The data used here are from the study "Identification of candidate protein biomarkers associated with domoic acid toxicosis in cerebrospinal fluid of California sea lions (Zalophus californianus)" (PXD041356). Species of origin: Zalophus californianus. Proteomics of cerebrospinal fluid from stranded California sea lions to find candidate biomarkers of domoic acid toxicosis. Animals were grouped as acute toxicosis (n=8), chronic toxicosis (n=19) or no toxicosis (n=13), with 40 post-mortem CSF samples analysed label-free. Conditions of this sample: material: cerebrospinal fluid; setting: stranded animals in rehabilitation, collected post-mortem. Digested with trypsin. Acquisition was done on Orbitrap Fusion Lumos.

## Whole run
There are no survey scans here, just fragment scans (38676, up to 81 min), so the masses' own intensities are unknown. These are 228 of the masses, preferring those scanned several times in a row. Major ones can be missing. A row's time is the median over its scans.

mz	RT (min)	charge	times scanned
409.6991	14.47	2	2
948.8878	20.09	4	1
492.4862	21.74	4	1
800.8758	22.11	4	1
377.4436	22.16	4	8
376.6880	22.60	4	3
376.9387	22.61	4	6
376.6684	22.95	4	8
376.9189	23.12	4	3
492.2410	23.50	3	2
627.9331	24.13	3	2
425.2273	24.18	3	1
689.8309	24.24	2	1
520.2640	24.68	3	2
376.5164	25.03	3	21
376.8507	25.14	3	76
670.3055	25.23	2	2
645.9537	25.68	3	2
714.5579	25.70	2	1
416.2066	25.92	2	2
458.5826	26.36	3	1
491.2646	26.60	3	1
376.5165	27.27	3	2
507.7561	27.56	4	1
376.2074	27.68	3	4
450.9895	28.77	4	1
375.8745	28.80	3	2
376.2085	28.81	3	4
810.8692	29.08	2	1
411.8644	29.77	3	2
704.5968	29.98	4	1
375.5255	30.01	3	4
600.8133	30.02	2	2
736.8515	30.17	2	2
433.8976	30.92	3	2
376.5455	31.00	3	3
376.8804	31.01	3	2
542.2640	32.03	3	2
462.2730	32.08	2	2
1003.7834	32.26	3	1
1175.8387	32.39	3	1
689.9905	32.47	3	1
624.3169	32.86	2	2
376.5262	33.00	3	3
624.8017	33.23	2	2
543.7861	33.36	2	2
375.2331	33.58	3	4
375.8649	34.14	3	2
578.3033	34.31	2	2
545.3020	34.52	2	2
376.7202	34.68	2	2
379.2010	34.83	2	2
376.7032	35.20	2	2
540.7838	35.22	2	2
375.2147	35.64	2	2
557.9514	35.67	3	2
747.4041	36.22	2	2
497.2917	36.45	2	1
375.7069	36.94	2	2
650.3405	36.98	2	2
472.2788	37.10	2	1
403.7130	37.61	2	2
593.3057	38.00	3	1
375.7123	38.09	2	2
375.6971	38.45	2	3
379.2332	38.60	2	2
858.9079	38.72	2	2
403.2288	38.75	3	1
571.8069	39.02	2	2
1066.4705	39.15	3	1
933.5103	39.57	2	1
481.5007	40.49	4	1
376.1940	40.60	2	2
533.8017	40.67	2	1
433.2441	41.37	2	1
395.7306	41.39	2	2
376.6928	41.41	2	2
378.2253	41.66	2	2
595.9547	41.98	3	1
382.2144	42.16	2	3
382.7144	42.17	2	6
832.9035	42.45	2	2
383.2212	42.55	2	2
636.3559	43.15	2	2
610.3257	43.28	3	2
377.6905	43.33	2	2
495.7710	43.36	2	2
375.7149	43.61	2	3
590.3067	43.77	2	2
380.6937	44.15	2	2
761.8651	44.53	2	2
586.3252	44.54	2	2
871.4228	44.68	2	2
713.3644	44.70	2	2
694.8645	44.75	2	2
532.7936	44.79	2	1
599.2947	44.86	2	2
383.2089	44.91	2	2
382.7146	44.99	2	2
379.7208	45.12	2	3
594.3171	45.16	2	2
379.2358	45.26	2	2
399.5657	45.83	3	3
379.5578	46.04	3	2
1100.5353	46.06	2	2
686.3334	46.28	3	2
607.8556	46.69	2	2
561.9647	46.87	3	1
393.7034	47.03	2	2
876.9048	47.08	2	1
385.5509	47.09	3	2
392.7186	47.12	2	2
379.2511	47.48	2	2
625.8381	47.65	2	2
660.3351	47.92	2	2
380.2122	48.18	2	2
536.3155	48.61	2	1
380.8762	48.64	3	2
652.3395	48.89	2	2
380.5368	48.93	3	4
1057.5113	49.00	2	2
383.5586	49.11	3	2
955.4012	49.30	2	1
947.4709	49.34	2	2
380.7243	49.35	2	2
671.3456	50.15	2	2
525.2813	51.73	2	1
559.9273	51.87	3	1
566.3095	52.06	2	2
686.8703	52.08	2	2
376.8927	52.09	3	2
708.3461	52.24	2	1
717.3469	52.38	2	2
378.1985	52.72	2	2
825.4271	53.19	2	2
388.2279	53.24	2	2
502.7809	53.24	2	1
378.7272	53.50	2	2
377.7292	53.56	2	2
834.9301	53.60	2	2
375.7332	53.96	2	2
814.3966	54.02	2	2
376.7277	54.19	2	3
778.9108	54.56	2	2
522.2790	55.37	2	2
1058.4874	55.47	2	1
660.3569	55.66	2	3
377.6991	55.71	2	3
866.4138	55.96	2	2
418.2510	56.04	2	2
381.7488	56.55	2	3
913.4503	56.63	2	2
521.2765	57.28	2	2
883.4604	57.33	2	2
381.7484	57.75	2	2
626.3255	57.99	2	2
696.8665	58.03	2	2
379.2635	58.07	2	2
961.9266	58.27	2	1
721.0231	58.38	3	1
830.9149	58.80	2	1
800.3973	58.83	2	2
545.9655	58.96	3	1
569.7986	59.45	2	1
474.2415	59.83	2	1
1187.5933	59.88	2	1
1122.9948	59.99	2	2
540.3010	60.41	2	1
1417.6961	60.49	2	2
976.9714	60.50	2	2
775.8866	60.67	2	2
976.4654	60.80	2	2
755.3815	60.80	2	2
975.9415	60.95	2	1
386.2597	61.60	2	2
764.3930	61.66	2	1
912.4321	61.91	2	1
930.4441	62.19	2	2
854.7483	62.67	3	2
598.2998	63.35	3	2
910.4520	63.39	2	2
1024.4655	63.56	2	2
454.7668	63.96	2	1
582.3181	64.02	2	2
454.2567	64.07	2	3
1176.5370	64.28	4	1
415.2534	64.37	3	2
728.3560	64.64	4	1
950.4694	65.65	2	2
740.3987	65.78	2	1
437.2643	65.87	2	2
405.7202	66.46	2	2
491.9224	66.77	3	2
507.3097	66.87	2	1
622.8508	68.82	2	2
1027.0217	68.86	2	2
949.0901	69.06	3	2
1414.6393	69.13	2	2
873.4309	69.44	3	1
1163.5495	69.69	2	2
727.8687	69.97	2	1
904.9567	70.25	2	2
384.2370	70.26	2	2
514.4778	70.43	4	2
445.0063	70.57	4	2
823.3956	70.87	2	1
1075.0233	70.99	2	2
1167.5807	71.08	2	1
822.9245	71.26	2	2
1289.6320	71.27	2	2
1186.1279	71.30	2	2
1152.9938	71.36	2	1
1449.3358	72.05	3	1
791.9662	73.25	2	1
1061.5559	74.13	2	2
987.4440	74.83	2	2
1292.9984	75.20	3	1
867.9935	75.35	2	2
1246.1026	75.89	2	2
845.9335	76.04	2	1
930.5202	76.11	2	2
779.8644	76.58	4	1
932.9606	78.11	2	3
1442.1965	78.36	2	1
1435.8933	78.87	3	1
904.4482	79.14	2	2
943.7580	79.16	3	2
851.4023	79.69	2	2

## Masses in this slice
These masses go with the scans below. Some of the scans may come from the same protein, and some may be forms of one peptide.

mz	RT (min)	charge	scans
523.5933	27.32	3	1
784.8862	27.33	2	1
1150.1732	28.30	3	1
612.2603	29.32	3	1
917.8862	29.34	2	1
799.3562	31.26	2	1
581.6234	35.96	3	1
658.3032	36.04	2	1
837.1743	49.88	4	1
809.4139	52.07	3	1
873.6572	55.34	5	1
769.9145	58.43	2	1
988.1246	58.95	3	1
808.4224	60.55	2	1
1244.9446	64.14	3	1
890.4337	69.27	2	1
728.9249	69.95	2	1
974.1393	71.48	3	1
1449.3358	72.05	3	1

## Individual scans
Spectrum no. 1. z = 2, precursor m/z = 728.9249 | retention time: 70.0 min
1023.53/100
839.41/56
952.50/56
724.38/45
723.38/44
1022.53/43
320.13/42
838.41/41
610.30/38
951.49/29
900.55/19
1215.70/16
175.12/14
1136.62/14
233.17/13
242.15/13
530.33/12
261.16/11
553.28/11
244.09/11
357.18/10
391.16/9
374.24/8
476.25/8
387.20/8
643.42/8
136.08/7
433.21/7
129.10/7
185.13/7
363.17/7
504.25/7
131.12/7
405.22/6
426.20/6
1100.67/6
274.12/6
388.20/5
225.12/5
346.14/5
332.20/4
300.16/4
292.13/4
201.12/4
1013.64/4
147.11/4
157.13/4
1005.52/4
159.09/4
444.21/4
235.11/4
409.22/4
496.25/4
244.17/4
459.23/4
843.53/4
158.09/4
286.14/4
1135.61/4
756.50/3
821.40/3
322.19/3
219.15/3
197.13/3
Assigned peaks: y1 +K at 147.11, y2 +N at 261.16, y3 +L at 374.24, y5 +GV at 530.33, y6 +I at 643.42, y7 +I at 756.50, y8 +S at 843.53, y9 +G at 900.55, y10 +I at 1013.64, y11 +S at 1100.67, y12 +D at 1215.70, b2 +IQ at 242.15, b3 +D at 357.18, b4 +S at 444.21, y1-H2O at 129.10, b2-NH3 at 225.12, b4-H2O at 426.20
Peptide: IQDSIGSIIGVLNK
Confidence in the match: 99%
Another precursor seems to contribute: GDFIALDLGGSSFR, 2+, precursor 727.87. Ions: y1 at 175.12, b3 at 320.13, y2 at 322.19, y3 at 409.22, b4 at 433.21, y4 at 496.25, b5 at 504.25, y5 at 553.28, y6 at 610.30, y7 at 723.38, y8 at 838.41, y9 at 951.49, y10 at 1022.53, y11 at 1135.61

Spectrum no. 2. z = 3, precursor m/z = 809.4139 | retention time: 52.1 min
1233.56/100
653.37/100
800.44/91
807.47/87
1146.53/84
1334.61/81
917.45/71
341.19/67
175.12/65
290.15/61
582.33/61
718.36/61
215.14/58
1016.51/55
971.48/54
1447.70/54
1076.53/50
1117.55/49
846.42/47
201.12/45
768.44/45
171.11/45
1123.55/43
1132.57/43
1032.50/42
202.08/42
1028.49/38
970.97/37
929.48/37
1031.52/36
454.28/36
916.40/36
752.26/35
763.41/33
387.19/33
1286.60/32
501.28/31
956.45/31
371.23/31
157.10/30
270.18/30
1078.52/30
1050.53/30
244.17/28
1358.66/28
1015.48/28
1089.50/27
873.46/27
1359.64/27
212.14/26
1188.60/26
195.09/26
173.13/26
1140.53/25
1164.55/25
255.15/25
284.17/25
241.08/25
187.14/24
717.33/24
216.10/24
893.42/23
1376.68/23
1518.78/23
Assigned peaks: y2 +HK at 284.17, y3 +G at 341.19, y4 +I at 454.28, y7 +AGA at 653.37, y8 +F at 800.44, y9 +E at 929.48, y10 +S at 1016.51, y11 +T at 1117.55, y12 +A at 1188.60, y14 +ST at 1376.68, y15 +A at 1447.70, y16 +A at 1518.78, y20++ at 970.97, y22++ +TN at 1078.52, b2 +GV at 157.10, b3 +L at 270.18, b4 +T at 371.23, b6 +NP at 582.33, y14-H2O at 1358.66, y14-NH3 at 1359.64, b11-H2O at 1031.52, b11-NH3 at 1032.50, y20++ 13C at 971.48
Peptide: GVLTNPTSHAASTATSEFAGAIGHK picked at isotope +1
Confidence in the match: 85%
Lower-ranked matches: GVLTN[+0.9840]PTSHAASTATSEFAGAIGHK (15%)
A deamidated peptide is hard to tell from a heavier isotope of the unmodified one.

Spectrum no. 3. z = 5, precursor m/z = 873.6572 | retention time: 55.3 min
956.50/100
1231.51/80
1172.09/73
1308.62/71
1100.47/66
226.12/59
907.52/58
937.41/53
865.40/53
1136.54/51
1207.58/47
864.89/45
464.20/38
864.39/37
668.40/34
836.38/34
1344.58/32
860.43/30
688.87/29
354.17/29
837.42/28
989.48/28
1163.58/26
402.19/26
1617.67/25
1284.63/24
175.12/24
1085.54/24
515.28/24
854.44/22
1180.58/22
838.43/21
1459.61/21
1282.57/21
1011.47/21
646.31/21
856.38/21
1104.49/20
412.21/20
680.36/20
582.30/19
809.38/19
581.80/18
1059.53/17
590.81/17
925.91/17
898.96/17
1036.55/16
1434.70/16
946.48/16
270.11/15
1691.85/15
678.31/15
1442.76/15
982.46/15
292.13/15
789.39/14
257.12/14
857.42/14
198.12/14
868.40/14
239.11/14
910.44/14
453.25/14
Assigned peaks: y1 +R at 175.12, y6 at 668.40, y9 +PAA at 907.52, y16 at 1691.85, y22++ at 1172.09, y30+++ at 1085.54, b2 +QQ at 257.12, b11++ at 590.81, b13++ +PV at 688.87, b19++ at 1059.53, y16-H2O++ at 837.42, b2-H2O at 239.11, b11-NH3 at 1163.58, b11-H2O++ at 581.80, b11-NH3++ at 582.30, b13-NH3++ at 680.36, internal QQP at 354.17
Peptide: QQLPHHIPASAPVYQQPQPQQVAQSYGGYKEPAAPVSIPR picked at isotope +1
Confidence in the match: 55%

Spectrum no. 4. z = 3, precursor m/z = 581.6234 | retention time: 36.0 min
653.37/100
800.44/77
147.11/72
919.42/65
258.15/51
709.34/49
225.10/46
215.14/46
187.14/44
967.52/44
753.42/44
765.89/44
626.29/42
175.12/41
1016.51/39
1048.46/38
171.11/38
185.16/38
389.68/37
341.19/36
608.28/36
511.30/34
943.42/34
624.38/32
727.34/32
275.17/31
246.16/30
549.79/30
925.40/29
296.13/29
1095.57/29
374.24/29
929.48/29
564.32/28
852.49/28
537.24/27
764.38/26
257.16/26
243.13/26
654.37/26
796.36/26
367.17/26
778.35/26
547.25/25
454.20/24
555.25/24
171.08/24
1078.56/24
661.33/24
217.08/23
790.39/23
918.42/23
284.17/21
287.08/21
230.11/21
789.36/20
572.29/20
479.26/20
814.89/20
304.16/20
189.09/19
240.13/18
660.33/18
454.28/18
Assigned peaks: y1 +K at 147.11, y2 +H at 284.17, y3 +G at 341.19, y4 +I at 454.28, y7 +AGA at 653.37, y8 +F at 800.44, y9 +E at 929.48, y10 +S at 1016.51, b2 +SH at 225.10, b3 +A at 296.13, b4 +A at 367.17, b5 +S at 454.20, b6 +T at 555.25, b7 +A at 626.29, b8 +T at 727.34, b10 +SE at 943.42, b6-H2O at 537.24, b7-H2O at 608.28, b9-H2O at 796.36, b10-H2O at 925.40, internal AAS at 230.11
Peptide: SHAASTATSEFAGAIGHK
Confidence in the match: 99%

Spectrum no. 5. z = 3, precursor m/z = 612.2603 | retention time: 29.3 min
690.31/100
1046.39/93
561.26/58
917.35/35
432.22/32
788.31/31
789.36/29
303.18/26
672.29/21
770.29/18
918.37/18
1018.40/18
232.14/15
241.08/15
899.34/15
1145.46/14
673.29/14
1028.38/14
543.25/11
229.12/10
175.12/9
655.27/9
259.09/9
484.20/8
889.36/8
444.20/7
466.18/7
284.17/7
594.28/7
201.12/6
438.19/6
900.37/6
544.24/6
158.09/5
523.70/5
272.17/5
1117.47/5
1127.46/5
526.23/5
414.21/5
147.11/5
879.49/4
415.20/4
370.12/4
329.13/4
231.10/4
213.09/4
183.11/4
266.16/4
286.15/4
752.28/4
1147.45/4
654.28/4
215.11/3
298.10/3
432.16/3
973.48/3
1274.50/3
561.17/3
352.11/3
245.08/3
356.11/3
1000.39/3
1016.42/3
Assigned peaks: y1 +R at 175.12, y2 +G at 232.14, y3 +A at 303.18, y4 +E at 432.22, y5 +E at 561.26, y6 +E at 690.31, y13+++ at 526.23, b2 +EE at 259.09, b6 at 788.31, b7 +E at 917.35, b8 +E at 1046.39, b8++ at 523.70, b9 +V at 1145.46, b10 +E at 1274.50, y1-NH3 at 158.09, y2-NH3 at 215.11, y3-NH3 at 286.15, y4-H2O at 414.21, y5-H2O at 543.25, y6-H2O at 672.29, b2-H2O at 241.08, b5-H2O at 655.27, b6-H2O at 770.29, b7-H2O at 899.34, b8-H2O at 1028.38, a2 at 231.10, a7 at 889.36, a8 at 1018.40, a9 at 1117.47, internal EV-CO at 201.12, internal EV at 229.12, internal ED at 245.08
Peptide: EEREEDEEVEEEAGR
Confidence in the match: 99%

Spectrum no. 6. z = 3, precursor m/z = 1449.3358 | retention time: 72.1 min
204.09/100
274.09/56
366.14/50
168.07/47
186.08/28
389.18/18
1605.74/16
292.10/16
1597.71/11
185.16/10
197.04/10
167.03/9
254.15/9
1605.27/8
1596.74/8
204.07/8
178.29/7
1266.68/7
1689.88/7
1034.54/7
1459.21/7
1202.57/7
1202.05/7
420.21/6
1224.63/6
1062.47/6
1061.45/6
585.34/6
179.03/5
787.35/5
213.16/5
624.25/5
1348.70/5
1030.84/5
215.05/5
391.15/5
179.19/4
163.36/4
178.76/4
Assigned peaks: no ion series assigned
Peptide: unknown

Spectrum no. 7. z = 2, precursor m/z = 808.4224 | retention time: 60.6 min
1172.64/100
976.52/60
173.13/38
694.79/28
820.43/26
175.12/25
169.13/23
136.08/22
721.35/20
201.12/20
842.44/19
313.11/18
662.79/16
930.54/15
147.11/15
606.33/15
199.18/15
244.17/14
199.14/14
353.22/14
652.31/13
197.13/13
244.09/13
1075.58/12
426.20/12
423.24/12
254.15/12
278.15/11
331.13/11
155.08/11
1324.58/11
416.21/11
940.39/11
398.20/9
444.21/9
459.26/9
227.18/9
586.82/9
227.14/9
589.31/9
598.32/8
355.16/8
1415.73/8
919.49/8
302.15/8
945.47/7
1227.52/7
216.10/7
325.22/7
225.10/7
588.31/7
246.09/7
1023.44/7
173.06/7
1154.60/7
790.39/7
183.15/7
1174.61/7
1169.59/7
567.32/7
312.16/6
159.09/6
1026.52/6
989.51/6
Assigned peaks: y1 +K at 147.11, y2 +M at 278.15, y5 +QSL at 606.33, y6 +D at 721.35, y7 +V at 820.43, y8 +V at 919.49, y9 +G at 976.52, y10 +V at 1075.58, y11 +P at 1172.64, y11++ at 586.82, y14 +DGA at 1415.73, b2 +SL at 201.12, b5 +DGA at 444.21, y5-NH3 at 589.31, b4-H2O at 355.16, b5-H2O at 426.20, a2 at 173.13, a5 at 416.21, internal PV-CO at 169.13, internal DG at 173.06, internal PV at 197.13, internal VV at 199.14, internal QS at 216.10, internal DQ at 244.09, internal PVG at 254.15, internal DQS-H2O at 313.11, internal DQS at 331.13, internal PVGV at 353.22, internal PVGVVD at 567.32
Peptide: SLDGAPVGVVDQSLMK
Confidence in the match: 99%

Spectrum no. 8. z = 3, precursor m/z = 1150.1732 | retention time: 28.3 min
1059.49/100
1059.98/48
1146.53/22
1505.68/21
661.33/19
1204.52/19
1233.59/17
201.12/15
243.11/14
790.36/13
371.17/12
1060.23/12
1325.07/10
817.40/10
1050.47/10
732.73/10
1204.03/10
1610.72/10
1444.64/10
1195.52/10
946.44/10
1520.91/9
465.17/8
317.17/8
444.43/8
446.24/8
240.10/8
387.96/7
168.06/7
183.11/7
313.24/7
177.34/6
Assigned peaks: y4 at 446.24, y6 +SQ at 661.33, y7 +E at 790.36, y10 +PTA at 1059.49, y11 +S at 1146.53, y12 +S at 1233.59, y15 +GSQ at 1505.68, y16++ +K at 817.40, y18++ +EE at 946.44, y23++ at 1204.03, y25++ +NQ at 1325.07, y20-H2O++ at 1050.47, y23-NH3++ at 1195.52, y27-NH3++ at 1444.64, a2 at 201.12, internal NQ at 243.11, internal NQQ at 371.17, y23++ 13C at 1204.52
Peptide: EVAENQQNQSSDPEEEKGSQSSPTAESQSSPR picked at isotope +1
Confidence in the match: 45%
Lower-ranked matches: EVAEN[+0.9840]QQNQSSDPEEEKGSQSSPTAESQSSPR (25%); EVAENQQN[+0.9840]QSSDPEEEKGSQSSPTAESQSSPR (5%); EVAENQQ[+0.9840]NQSSDPEEEKGSQSSPTAESQSSPR (5%)
A deamidated peptide is hard to tell from a heavier isotope of the unmodified one.

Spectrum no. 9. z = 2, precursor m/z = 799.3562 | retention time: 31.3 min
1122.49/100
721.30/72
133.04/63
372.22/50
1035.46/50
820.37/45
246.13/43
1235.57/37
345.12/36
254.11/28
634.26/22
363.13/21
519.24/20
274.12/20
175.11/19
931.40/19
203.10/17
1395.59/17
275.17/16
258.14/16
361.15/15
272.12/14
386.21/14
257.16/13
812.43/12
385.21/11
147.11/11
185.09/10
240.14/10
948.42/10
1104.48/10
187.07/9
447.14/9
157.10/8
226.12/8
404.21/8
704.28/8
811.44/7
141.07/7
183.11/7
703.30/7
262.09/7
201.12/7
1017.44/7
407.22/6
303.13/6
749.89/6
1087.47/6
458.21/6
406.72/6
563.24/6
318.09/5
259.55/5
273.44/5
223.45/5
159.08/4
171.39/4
Assigned peaks: y1 +K at 147.11, y2 +Q at 275.17, y3 +E at 404.21, y4 +D at 519.24, y5 +D at 634.26, y6 +S at 721.30, y7 +V at 820.37, y8 +Q at 948.42, y9 +S at 1035.46, y10 +S at 1122.49, y11 +L at 1235.57, y12 +C[+57.0215] at 1395.59, b2 +TT at 203.10, b3 +C[+57.0215] at 363.13, y2-H2O at 257.16, y2-NH3 at 258.14, y3-H2O at 386.21, y6-H2O at 703.30, y6-NH3 at 704.28, y8-NH3 at 931.40, y9-H2O at 1017.44, y10-H2O at 1104.48, b2-H2O at 185.09, b3-H2O at 345.12, b4-H2O at 458.21, a2 at 175.11, internal LS-H2O at 183.11, internal LS at 201.12, internal C[+57.0215]L-CO at 246.13, internal TC[+57.0215] at 262.09, internal C[+57.0215]L at 274.12, internal SSQ at 303.13, internal SDD at 318.09, internal C[+57.0215]LS at 361.15, internal SDDE at 447.14, immonium C(cam) at 133.04
Peptide: TTC[+57.0215]LSSQVSDDEQK
Confidence in the match: 99%

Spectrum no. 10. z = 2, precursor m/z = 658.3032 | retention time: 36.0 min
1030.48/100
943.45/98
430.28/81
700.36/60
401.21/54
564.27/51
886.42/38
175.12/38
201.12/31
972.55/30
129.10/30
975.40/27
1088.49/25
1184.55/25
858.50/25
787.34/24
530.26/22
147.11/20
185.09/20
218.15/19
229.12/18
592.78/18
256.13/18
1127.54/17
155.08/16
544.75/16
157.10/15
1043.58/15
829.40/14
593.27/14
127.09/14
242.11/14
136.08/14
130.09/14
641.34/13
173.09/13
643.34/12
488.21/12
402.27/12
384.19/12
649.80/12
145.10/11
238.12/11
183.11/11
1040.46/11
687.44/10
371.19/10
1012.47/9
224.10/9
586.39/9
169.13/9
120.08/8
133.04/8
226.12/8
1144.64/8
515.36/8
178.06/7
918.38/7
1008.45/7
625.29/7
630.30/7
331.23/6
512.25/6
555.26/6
Assigned peaks: y1 +R at 175.12, y3 +PE at 401.21, y4 +E at 530.26, y5 +L at 643.34, y6 +G at 700.36, y7 +E at 829.40, y8 +G at 886.42, y9 +G at 943.45, y10 +S at 1030.48, y11 +P at 1127.54, y11++ at 564.27, y12 +G at 1184.55, y12++ at 592.78, y3-NH3 at 384.19, y4-H2O at 512.25, y10-H2O at 1012.47, y11-H2O++ at 555.26, internal GP-CO at 127.09, internal GP at 155.08, internal PS-CO at 157.10, internal PS at 185.09, internal GPS-H2O at 224.10, internal GPS at 242.11
Peptide: MGPSGGEGLEPER
Confidence in the match: 99%
Another precursor seems to contribute: EVLGMGHDEMAK, 2+, precursor 658.80. Ions: y1 at 147.11, y2 at 218.15, b2 at 229.12, y7 at 787.34, y8 at 918.38, y9 at 975.40, y10 at 1088.49

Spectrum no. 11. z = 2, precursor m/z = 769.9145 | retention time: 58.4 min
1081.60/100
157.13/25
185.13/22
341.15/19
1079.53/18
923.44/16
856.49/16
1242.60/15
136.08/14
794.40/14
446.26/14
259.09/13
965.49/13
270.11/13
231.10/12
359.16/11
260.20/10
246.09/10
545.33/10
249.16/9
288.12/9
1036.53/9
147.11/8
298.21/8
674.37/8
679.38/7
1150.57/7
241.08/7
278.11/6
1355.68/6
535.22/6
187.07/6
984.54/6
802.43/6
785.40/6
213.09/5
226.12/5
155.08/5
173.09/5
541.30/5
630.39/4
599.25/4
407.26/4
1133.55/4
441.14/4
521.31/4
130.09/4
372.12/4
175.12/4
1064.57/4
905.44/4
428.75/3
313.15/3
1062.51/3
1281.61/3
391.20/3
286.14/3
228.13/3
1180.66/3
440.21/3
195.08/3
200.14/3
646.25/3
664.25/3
Assigned peaks: y1 +R at 175.12, y6 at 630.39, y8 +PE at 856.49, y8++ at 428.75, y10 +GA at 984.54, y11 +P at 1081.60, y11++ at 541.30, y12 +V at 1180.66, b2 +GE at 187.07, b3 +T at 288.12, b4 +A at 359.16, y11-NH3 at 1064.57, b3-H2O at 270.11, b4-H2O at 341.15, b5-H2O at 440.21, internal PGA at 226.12
Peptide: GETAVPGAPEALSALR
Confidence in the match: 99%
Another precursor seems to contribute: AILYNYQEVGELK, 2+, precursor 770.41. Ions: y1 at 147.11, b2 at 185.13, y2 at 260.20, b3 at 298.21, y4 at 446.26, y5 at 545.33, y6 at 674.37, y7 at 802.43, y8 at 965.49, y9 at 1079.53, y10 at 1242.60, y11 at 1355.68

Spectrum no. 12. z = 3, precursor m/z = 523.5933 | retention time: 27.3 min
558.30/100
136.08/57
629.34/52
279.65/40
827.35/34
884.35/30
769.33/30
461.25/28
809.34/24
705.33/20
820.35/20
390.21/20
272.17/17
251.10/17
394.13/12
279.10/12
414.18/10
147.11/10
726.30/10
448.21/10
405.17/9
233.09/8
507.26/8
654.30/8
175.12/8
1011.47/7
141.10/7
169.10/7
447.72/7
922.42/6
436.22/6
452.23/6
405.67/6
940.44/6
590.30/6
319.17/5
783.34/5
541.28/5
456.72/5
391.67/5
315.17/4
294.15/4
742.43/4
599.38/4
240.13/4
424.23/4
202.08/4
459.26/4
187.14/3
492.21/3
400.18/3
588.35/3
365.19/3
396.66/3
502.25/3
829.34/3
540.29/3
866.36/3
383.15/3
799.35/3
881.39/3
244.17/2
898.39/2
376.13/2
Assigned peaks: y1 +R at 175.12, y3 +GS at 319.17, y4 +A at 390.21, y5 +A at 461.25, y6 +P at 558.30, y6++ at 279.65, y7 +A at 629.34, y8 +I at 742.43, b2 +SN at 202.08, b3 +I at 315.17, b4 +H at 452.23, b6 +C[+57.0215]N at 726.30, b7 +T at 827.35, b7++ at 414.18, b8 +I at 940.44, b9 +A at 1011.47, y6-H2O at 540.29, y6-NH3 at 541.28, b7-H2O at 809.34, b7-H2O++ at 405.17, b7-NH3++ at 405.67, b8-H2O at 922.42, a4 at 424.23, a7 at 799.35, internal AP-CO at 141.10, internal AP at 169.10, internal APA at 240.13
Peptide: SNIHC[+57.0215]NTIAPAAGSR
Confidence in the match: 99%

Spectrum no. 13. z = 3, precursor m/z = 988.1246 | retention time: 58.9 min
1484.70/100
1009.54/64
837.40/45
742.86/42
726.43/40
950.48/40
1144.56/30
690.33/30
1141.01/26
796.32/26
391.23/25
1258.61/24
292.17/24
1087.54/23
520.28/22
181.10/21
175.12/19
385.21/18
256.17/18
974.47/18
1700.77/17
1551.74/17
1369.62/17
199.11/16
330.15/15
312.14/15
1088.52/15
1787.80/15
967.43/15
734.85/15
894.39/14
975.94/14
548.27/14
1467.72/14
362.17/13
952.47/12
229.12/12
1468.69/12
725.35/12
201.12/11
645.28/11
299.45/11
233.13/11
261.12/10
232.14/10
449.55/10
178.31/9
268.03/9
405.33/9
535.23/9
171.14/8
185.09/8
Assigned peaks: y1 +R at 175.12, y5 at 690.33, y6 +F at 837.40, y7 +L at 950.48, y8 +H at 1087.54, y9 +G at 1144.56, y10 +N at 1258.61, y12 +PE at 1484.70, y12++ at 742.86, y14 +TD at 1700.77, y15 +S at 1787.80, y16++ +Y at 975.94, b2 +YK at 292.17, b3 +V at 391.23, b4 +E at 520.28, y11-H2O at 1369.62, y16-NH3++ at 967.43, internal PT-H2O at 181.10, internal PT at 199.11, internal VE-CO at 201.12, internal VE at 229.12, internal YP-CO at 233.13, internal YP at 261.12, internal PTM-H2O at 312.14, internal PTM at 330.15, internal YPT at 362.17, internal LFNC[+57.0215] at 535.23
Peptide: YKVEYPTMYSTDPENGHLFNC[+57.0215]IQR
Confidence in the match: 99%

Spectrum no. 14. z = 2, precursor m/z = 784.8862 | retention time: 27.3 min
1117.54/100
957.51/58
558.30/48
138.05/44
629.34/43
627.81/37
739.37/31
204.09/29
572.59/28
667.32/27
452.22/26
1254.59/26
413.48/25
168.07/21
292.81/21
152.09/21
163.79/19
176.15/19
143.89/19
Same neutral mass as scan 12, at another charge and at about the same time. Shared peaks include that scan's b4, y6 and y7.
Assigned peaks: y6 at 558.30, y7 +A at 629.34, y10 +NTI at 957.51, y11 +C[+57.0215] at 1117.54, y12 +H at 1254.59, y12++ at 627.81, b4 at 452.22
Peptide: SNIHC[+57.0215]NTIAPAAGSR
Confidence in the match: 90%

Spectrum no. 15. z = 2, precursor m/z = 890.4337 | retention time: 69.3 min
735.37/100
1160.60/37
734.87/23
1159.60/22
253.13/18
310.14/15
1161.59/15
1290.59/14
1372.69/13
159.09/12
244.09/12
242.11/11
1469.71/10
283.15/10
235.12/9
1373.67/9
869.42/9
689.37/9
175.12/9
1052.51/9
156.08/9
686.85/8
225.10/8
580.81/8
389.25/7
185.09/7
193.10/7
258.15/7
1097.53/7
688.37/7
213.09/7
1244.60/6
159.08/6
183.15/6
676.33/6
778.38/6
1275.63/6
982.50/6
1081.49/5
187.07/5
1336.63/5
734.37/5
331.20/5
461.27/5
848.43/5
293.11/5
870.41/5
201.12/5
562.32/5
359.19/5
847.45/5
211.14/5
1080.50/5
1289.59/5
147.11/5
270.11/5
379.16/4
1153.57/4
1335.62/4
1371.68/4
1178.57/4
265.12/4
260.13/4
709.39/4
Assigned peaks: y1 +R at 175.12, y3 +LT at 389.25, y6 +TED at 734.37, y7 +L at 847.45, y10 +PSQ at 1159.60, y12 +PD at 1371.68, y13++ +P at 734.87, a2 at 283.15, y13++ 13C at 735.37, y10 13C at 1160.60, y12 13C at 1372.69
Peptide: FYPPDPSQLTEDLTR picked at isotope +1
Confidence in the match: 90%

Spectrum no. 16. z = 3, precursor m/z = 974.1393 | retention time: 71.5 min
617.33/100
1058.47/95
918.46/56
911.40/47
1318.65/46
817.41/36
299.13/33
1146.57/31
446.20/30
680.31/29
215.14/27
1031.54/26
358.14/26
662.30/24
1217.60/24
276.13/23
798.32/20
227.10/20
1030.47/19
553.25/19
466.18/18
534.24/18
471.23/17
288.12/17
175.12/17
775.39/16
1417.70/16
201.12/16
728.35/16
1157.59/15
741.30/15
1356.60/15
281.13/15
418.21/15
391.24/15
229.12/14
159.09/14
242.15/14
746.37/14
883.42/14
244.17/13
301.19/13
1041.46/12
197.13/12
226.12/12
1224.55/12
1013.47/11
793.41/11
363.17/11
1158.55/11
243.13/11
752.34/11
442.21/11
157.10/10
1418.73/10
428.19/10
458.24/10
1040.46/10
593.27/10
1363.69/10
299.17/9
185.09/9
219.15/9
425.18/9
Assigned peaks: y3 +MIK at 391.24, y5 +PE at 617.33, y6 +E at 746.37, y7 +A at 817.41, y8 +T at 918.46, y9 +L at 1031.54, y10 +D at 1146.57, y11 +A at 1217.60, y12 +T at 1318.65, b3 +GET at 288.12, b4 +H at 425.18, b7 +QGM at 741.30, b8 +G at 798.32, b9 +L at 911.40, b10 +F at 1058.47, b13 +PSN at 1356.60, b14++ +F at 752.34, b10-H2O at 1040.46, b12-H2O at 1224.55, a10 at 1030.47, internal PS-CO at 157.10, internal PS at 185.09, internal LT-H2O at 197.13, internal VT at 201.12, internal LT at 215.14, internal EP at 227.10, internal DL at 229.12, internal PSN-H2O at 281.13, internal PSN at 299.13, internal PEM at 358.14, internal FPSN at 446.20, internal PEMI at 471.23, b10-H2O 13C at 1041.46
Peptide: GETHQGMGLFPSNFVTADLTAEPEMIK
Confidence in the match: 99%

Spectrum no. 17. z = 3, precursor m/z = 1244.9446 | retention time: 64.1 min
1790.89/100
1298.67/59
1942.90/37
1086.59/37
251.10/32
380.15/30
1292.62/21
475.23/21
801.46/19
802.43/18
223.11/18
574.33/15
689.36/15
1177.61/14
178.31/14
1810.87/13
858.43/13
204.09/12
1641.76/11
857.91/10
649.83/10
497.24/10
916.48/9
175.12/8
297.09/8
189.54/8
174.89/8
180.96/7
Assigned peaks: no ion series assigned
Peptide: no peptide assigned

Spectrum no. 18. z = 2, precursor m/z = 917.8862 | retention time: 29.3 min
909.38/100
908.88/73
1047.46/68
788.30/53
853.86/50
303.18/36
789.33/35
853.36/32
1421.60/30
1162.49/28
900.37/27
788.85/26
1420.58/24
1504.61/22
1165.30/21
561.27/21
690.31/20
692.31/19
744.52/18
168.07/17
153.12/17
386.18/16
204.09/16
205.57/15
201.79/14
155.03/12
Same neutral mass as scan 5, in a different charge state and at about the same time. The peaks in common include scan 5's b6, y3, y5 and y6.
Assigned peaks: y3 +AGR at 303.18, y5 +EE at 561.27, y6 +E at 690.31, y9 +EEV at 1047.46, y10 +D at 1162.49, y12 +EE at 1420.58, y13++ +R at 788.85, y14++ +E at 853.36, b6 at 788.30, y7-H2O++ at 386.18, precursor-H2O++ at 908.88, precursor-NH3++ at 909.38, y14++ 13C at 853.86
Peptide: EEREEDEEVEEEAGR
Confidence in the match: 99%

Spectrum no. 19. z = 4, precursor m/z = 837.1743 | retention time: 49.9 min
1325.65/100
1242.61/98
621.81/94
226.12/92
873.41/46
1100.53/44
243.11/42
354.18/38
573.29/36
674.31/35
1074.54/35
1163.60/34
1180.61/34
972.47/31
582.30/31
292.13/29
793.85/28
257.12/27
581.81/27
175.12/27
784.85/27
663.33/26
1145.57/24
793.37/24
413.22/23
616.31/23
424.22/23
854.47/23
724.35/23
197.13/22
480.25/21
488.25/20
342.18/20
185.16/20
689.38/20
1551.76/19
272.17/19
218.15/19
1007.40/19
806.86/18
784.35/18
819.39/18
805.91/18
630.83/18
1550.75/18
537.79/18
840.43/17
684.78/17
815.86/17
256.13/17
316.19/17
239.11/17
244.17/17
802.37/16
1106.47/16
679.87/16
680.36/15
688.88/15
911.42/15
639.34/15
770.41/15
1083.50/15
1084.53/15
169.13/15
Assigned peaks: y4 at 424.22, y6 +SY at 674.31, y7 +Q at 802.37, y8 +A at 873.41, y9 +V at 972.47, y10 +Q at 1100.53, y12 +PQ at 1325.65, y12++ at 663.33, y14 +PQ at 1550.75, b2 +QQ at 257.12, b7 at 854.47, b11 at 1180.61, b12++ +P at 639.34, b13++ +V at 688.88, b14++ +Y at 770.41, y7-H2O at 784.35, y10-NH3 at 1083.50, y19-H2O++ at 1074.54, b2-H2O at 239.11, b6-NH3 at 724.35, b11-NH3 at 1163.60, b11-H2O++ at 581.81, b11-NH3++ at 582.30, b12-NH3++ at 630.83, b13-H2O++ at 679.87, b13-NH3++ at 680.36, internal PV-CO at 169.13, internal PV at 197.13, internal QP at 226.12, internal PAS at 256.13, internal YQ at 292.13, internal QQP at 354.18, internal PVYQ at 488.25, internal PVYQQ at 616.31, b13++ 13C at 689.38, y14 13C at 1551.76
Peptide: QQLPHHIPASAPVYQQPQPQQVAQSYGGYK
Confidence in the match: 90%

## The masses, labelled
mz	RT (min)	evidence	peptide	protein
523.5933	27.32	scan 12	SNIHC[+57.0215]NTIAPAAGSR	HSD17B4
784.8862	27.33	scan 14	SNIHC[+57.0215]NTIAPAAGSR	HSD17B4
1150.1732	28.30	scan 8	EVAENQQNQSSDPEEEKGSQSSPTAESQSSPR picked at isotope +1 (only a guess)	EPB41L2, if the peptide is right
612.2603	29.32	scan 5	EEREEDEEVEEEAGR	EPB41L2
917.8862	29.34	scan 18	EEREEDEEVEEEAGR	EPB41L2
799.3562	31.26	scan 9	TTC[+57.0215]LSSQVSDDEQK	SEPTIN10
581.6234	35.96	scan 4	SHAASTATSEFAGAIGHK	HSD17B4
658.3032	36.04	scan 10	MGPSGGEGLEPER	LASP1
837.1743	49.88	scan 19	QQLPHHIPASAPVYQQPQPQQVAQSYGGYK	LASP1
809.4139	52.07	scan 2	GVLTNPTSHAASTATSEFAGAIGHK picked at isotope +1	HSD17B4
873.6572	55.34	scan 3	QQLPHHIPASAPVYQQPQPQQVAQSYGGYKEPAAPVSIPR picked at isotope +1 (uncertain)	LASP1, if the peptide is right
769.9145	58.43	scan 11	GETAVPGAPEALSALR	Glycerol-3-phosphate phosphatase (A0A6J2EKH0)
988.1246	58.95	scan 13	YKVEYPTMYSTDPENGHLFNC[+57.0215]IQR	MGST3
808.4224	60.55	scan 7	SLDGAPVGVVDQSLMK	EPB41L2
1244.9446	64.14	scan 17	unknown	-
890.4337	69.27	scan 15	FYPPDPSQLTEDLTR picked at isotope +1	EPB41L2
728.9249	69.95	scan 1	IQDSIGSIIGVLNK	HSD17B4
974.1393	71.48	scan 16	GETHQGMGLFPSNFVTADLTAEPEMIK	STAM
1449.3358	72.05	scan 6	unknown	-

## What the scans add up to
- Scans 1, 2, 4, 12 and 14: 4 peptides of Peroxisomal multifunctional enzyme type 2 (HSD17B4, A0A6J2DVY6). These scans cover residues 186-200, 289-302 and 308-332 of its 737 residues.
- Scans 5, 7, 15 and 18: 3 peptides of Protein 4.1 (EPB41L2, A0A6J2DL21). These scans cover residues 287-301, 541-556 and 867-881 of its 1102 residues. Scan 8 may belong here too.
- Scans 10 and 19: 2 peptides of LIM and SH3 domain protein 1 (LASP1, A0A6J2FP27). These scans cover residues 131-143 and 150-179 of its 253 residues. Scan 3 may belong here too.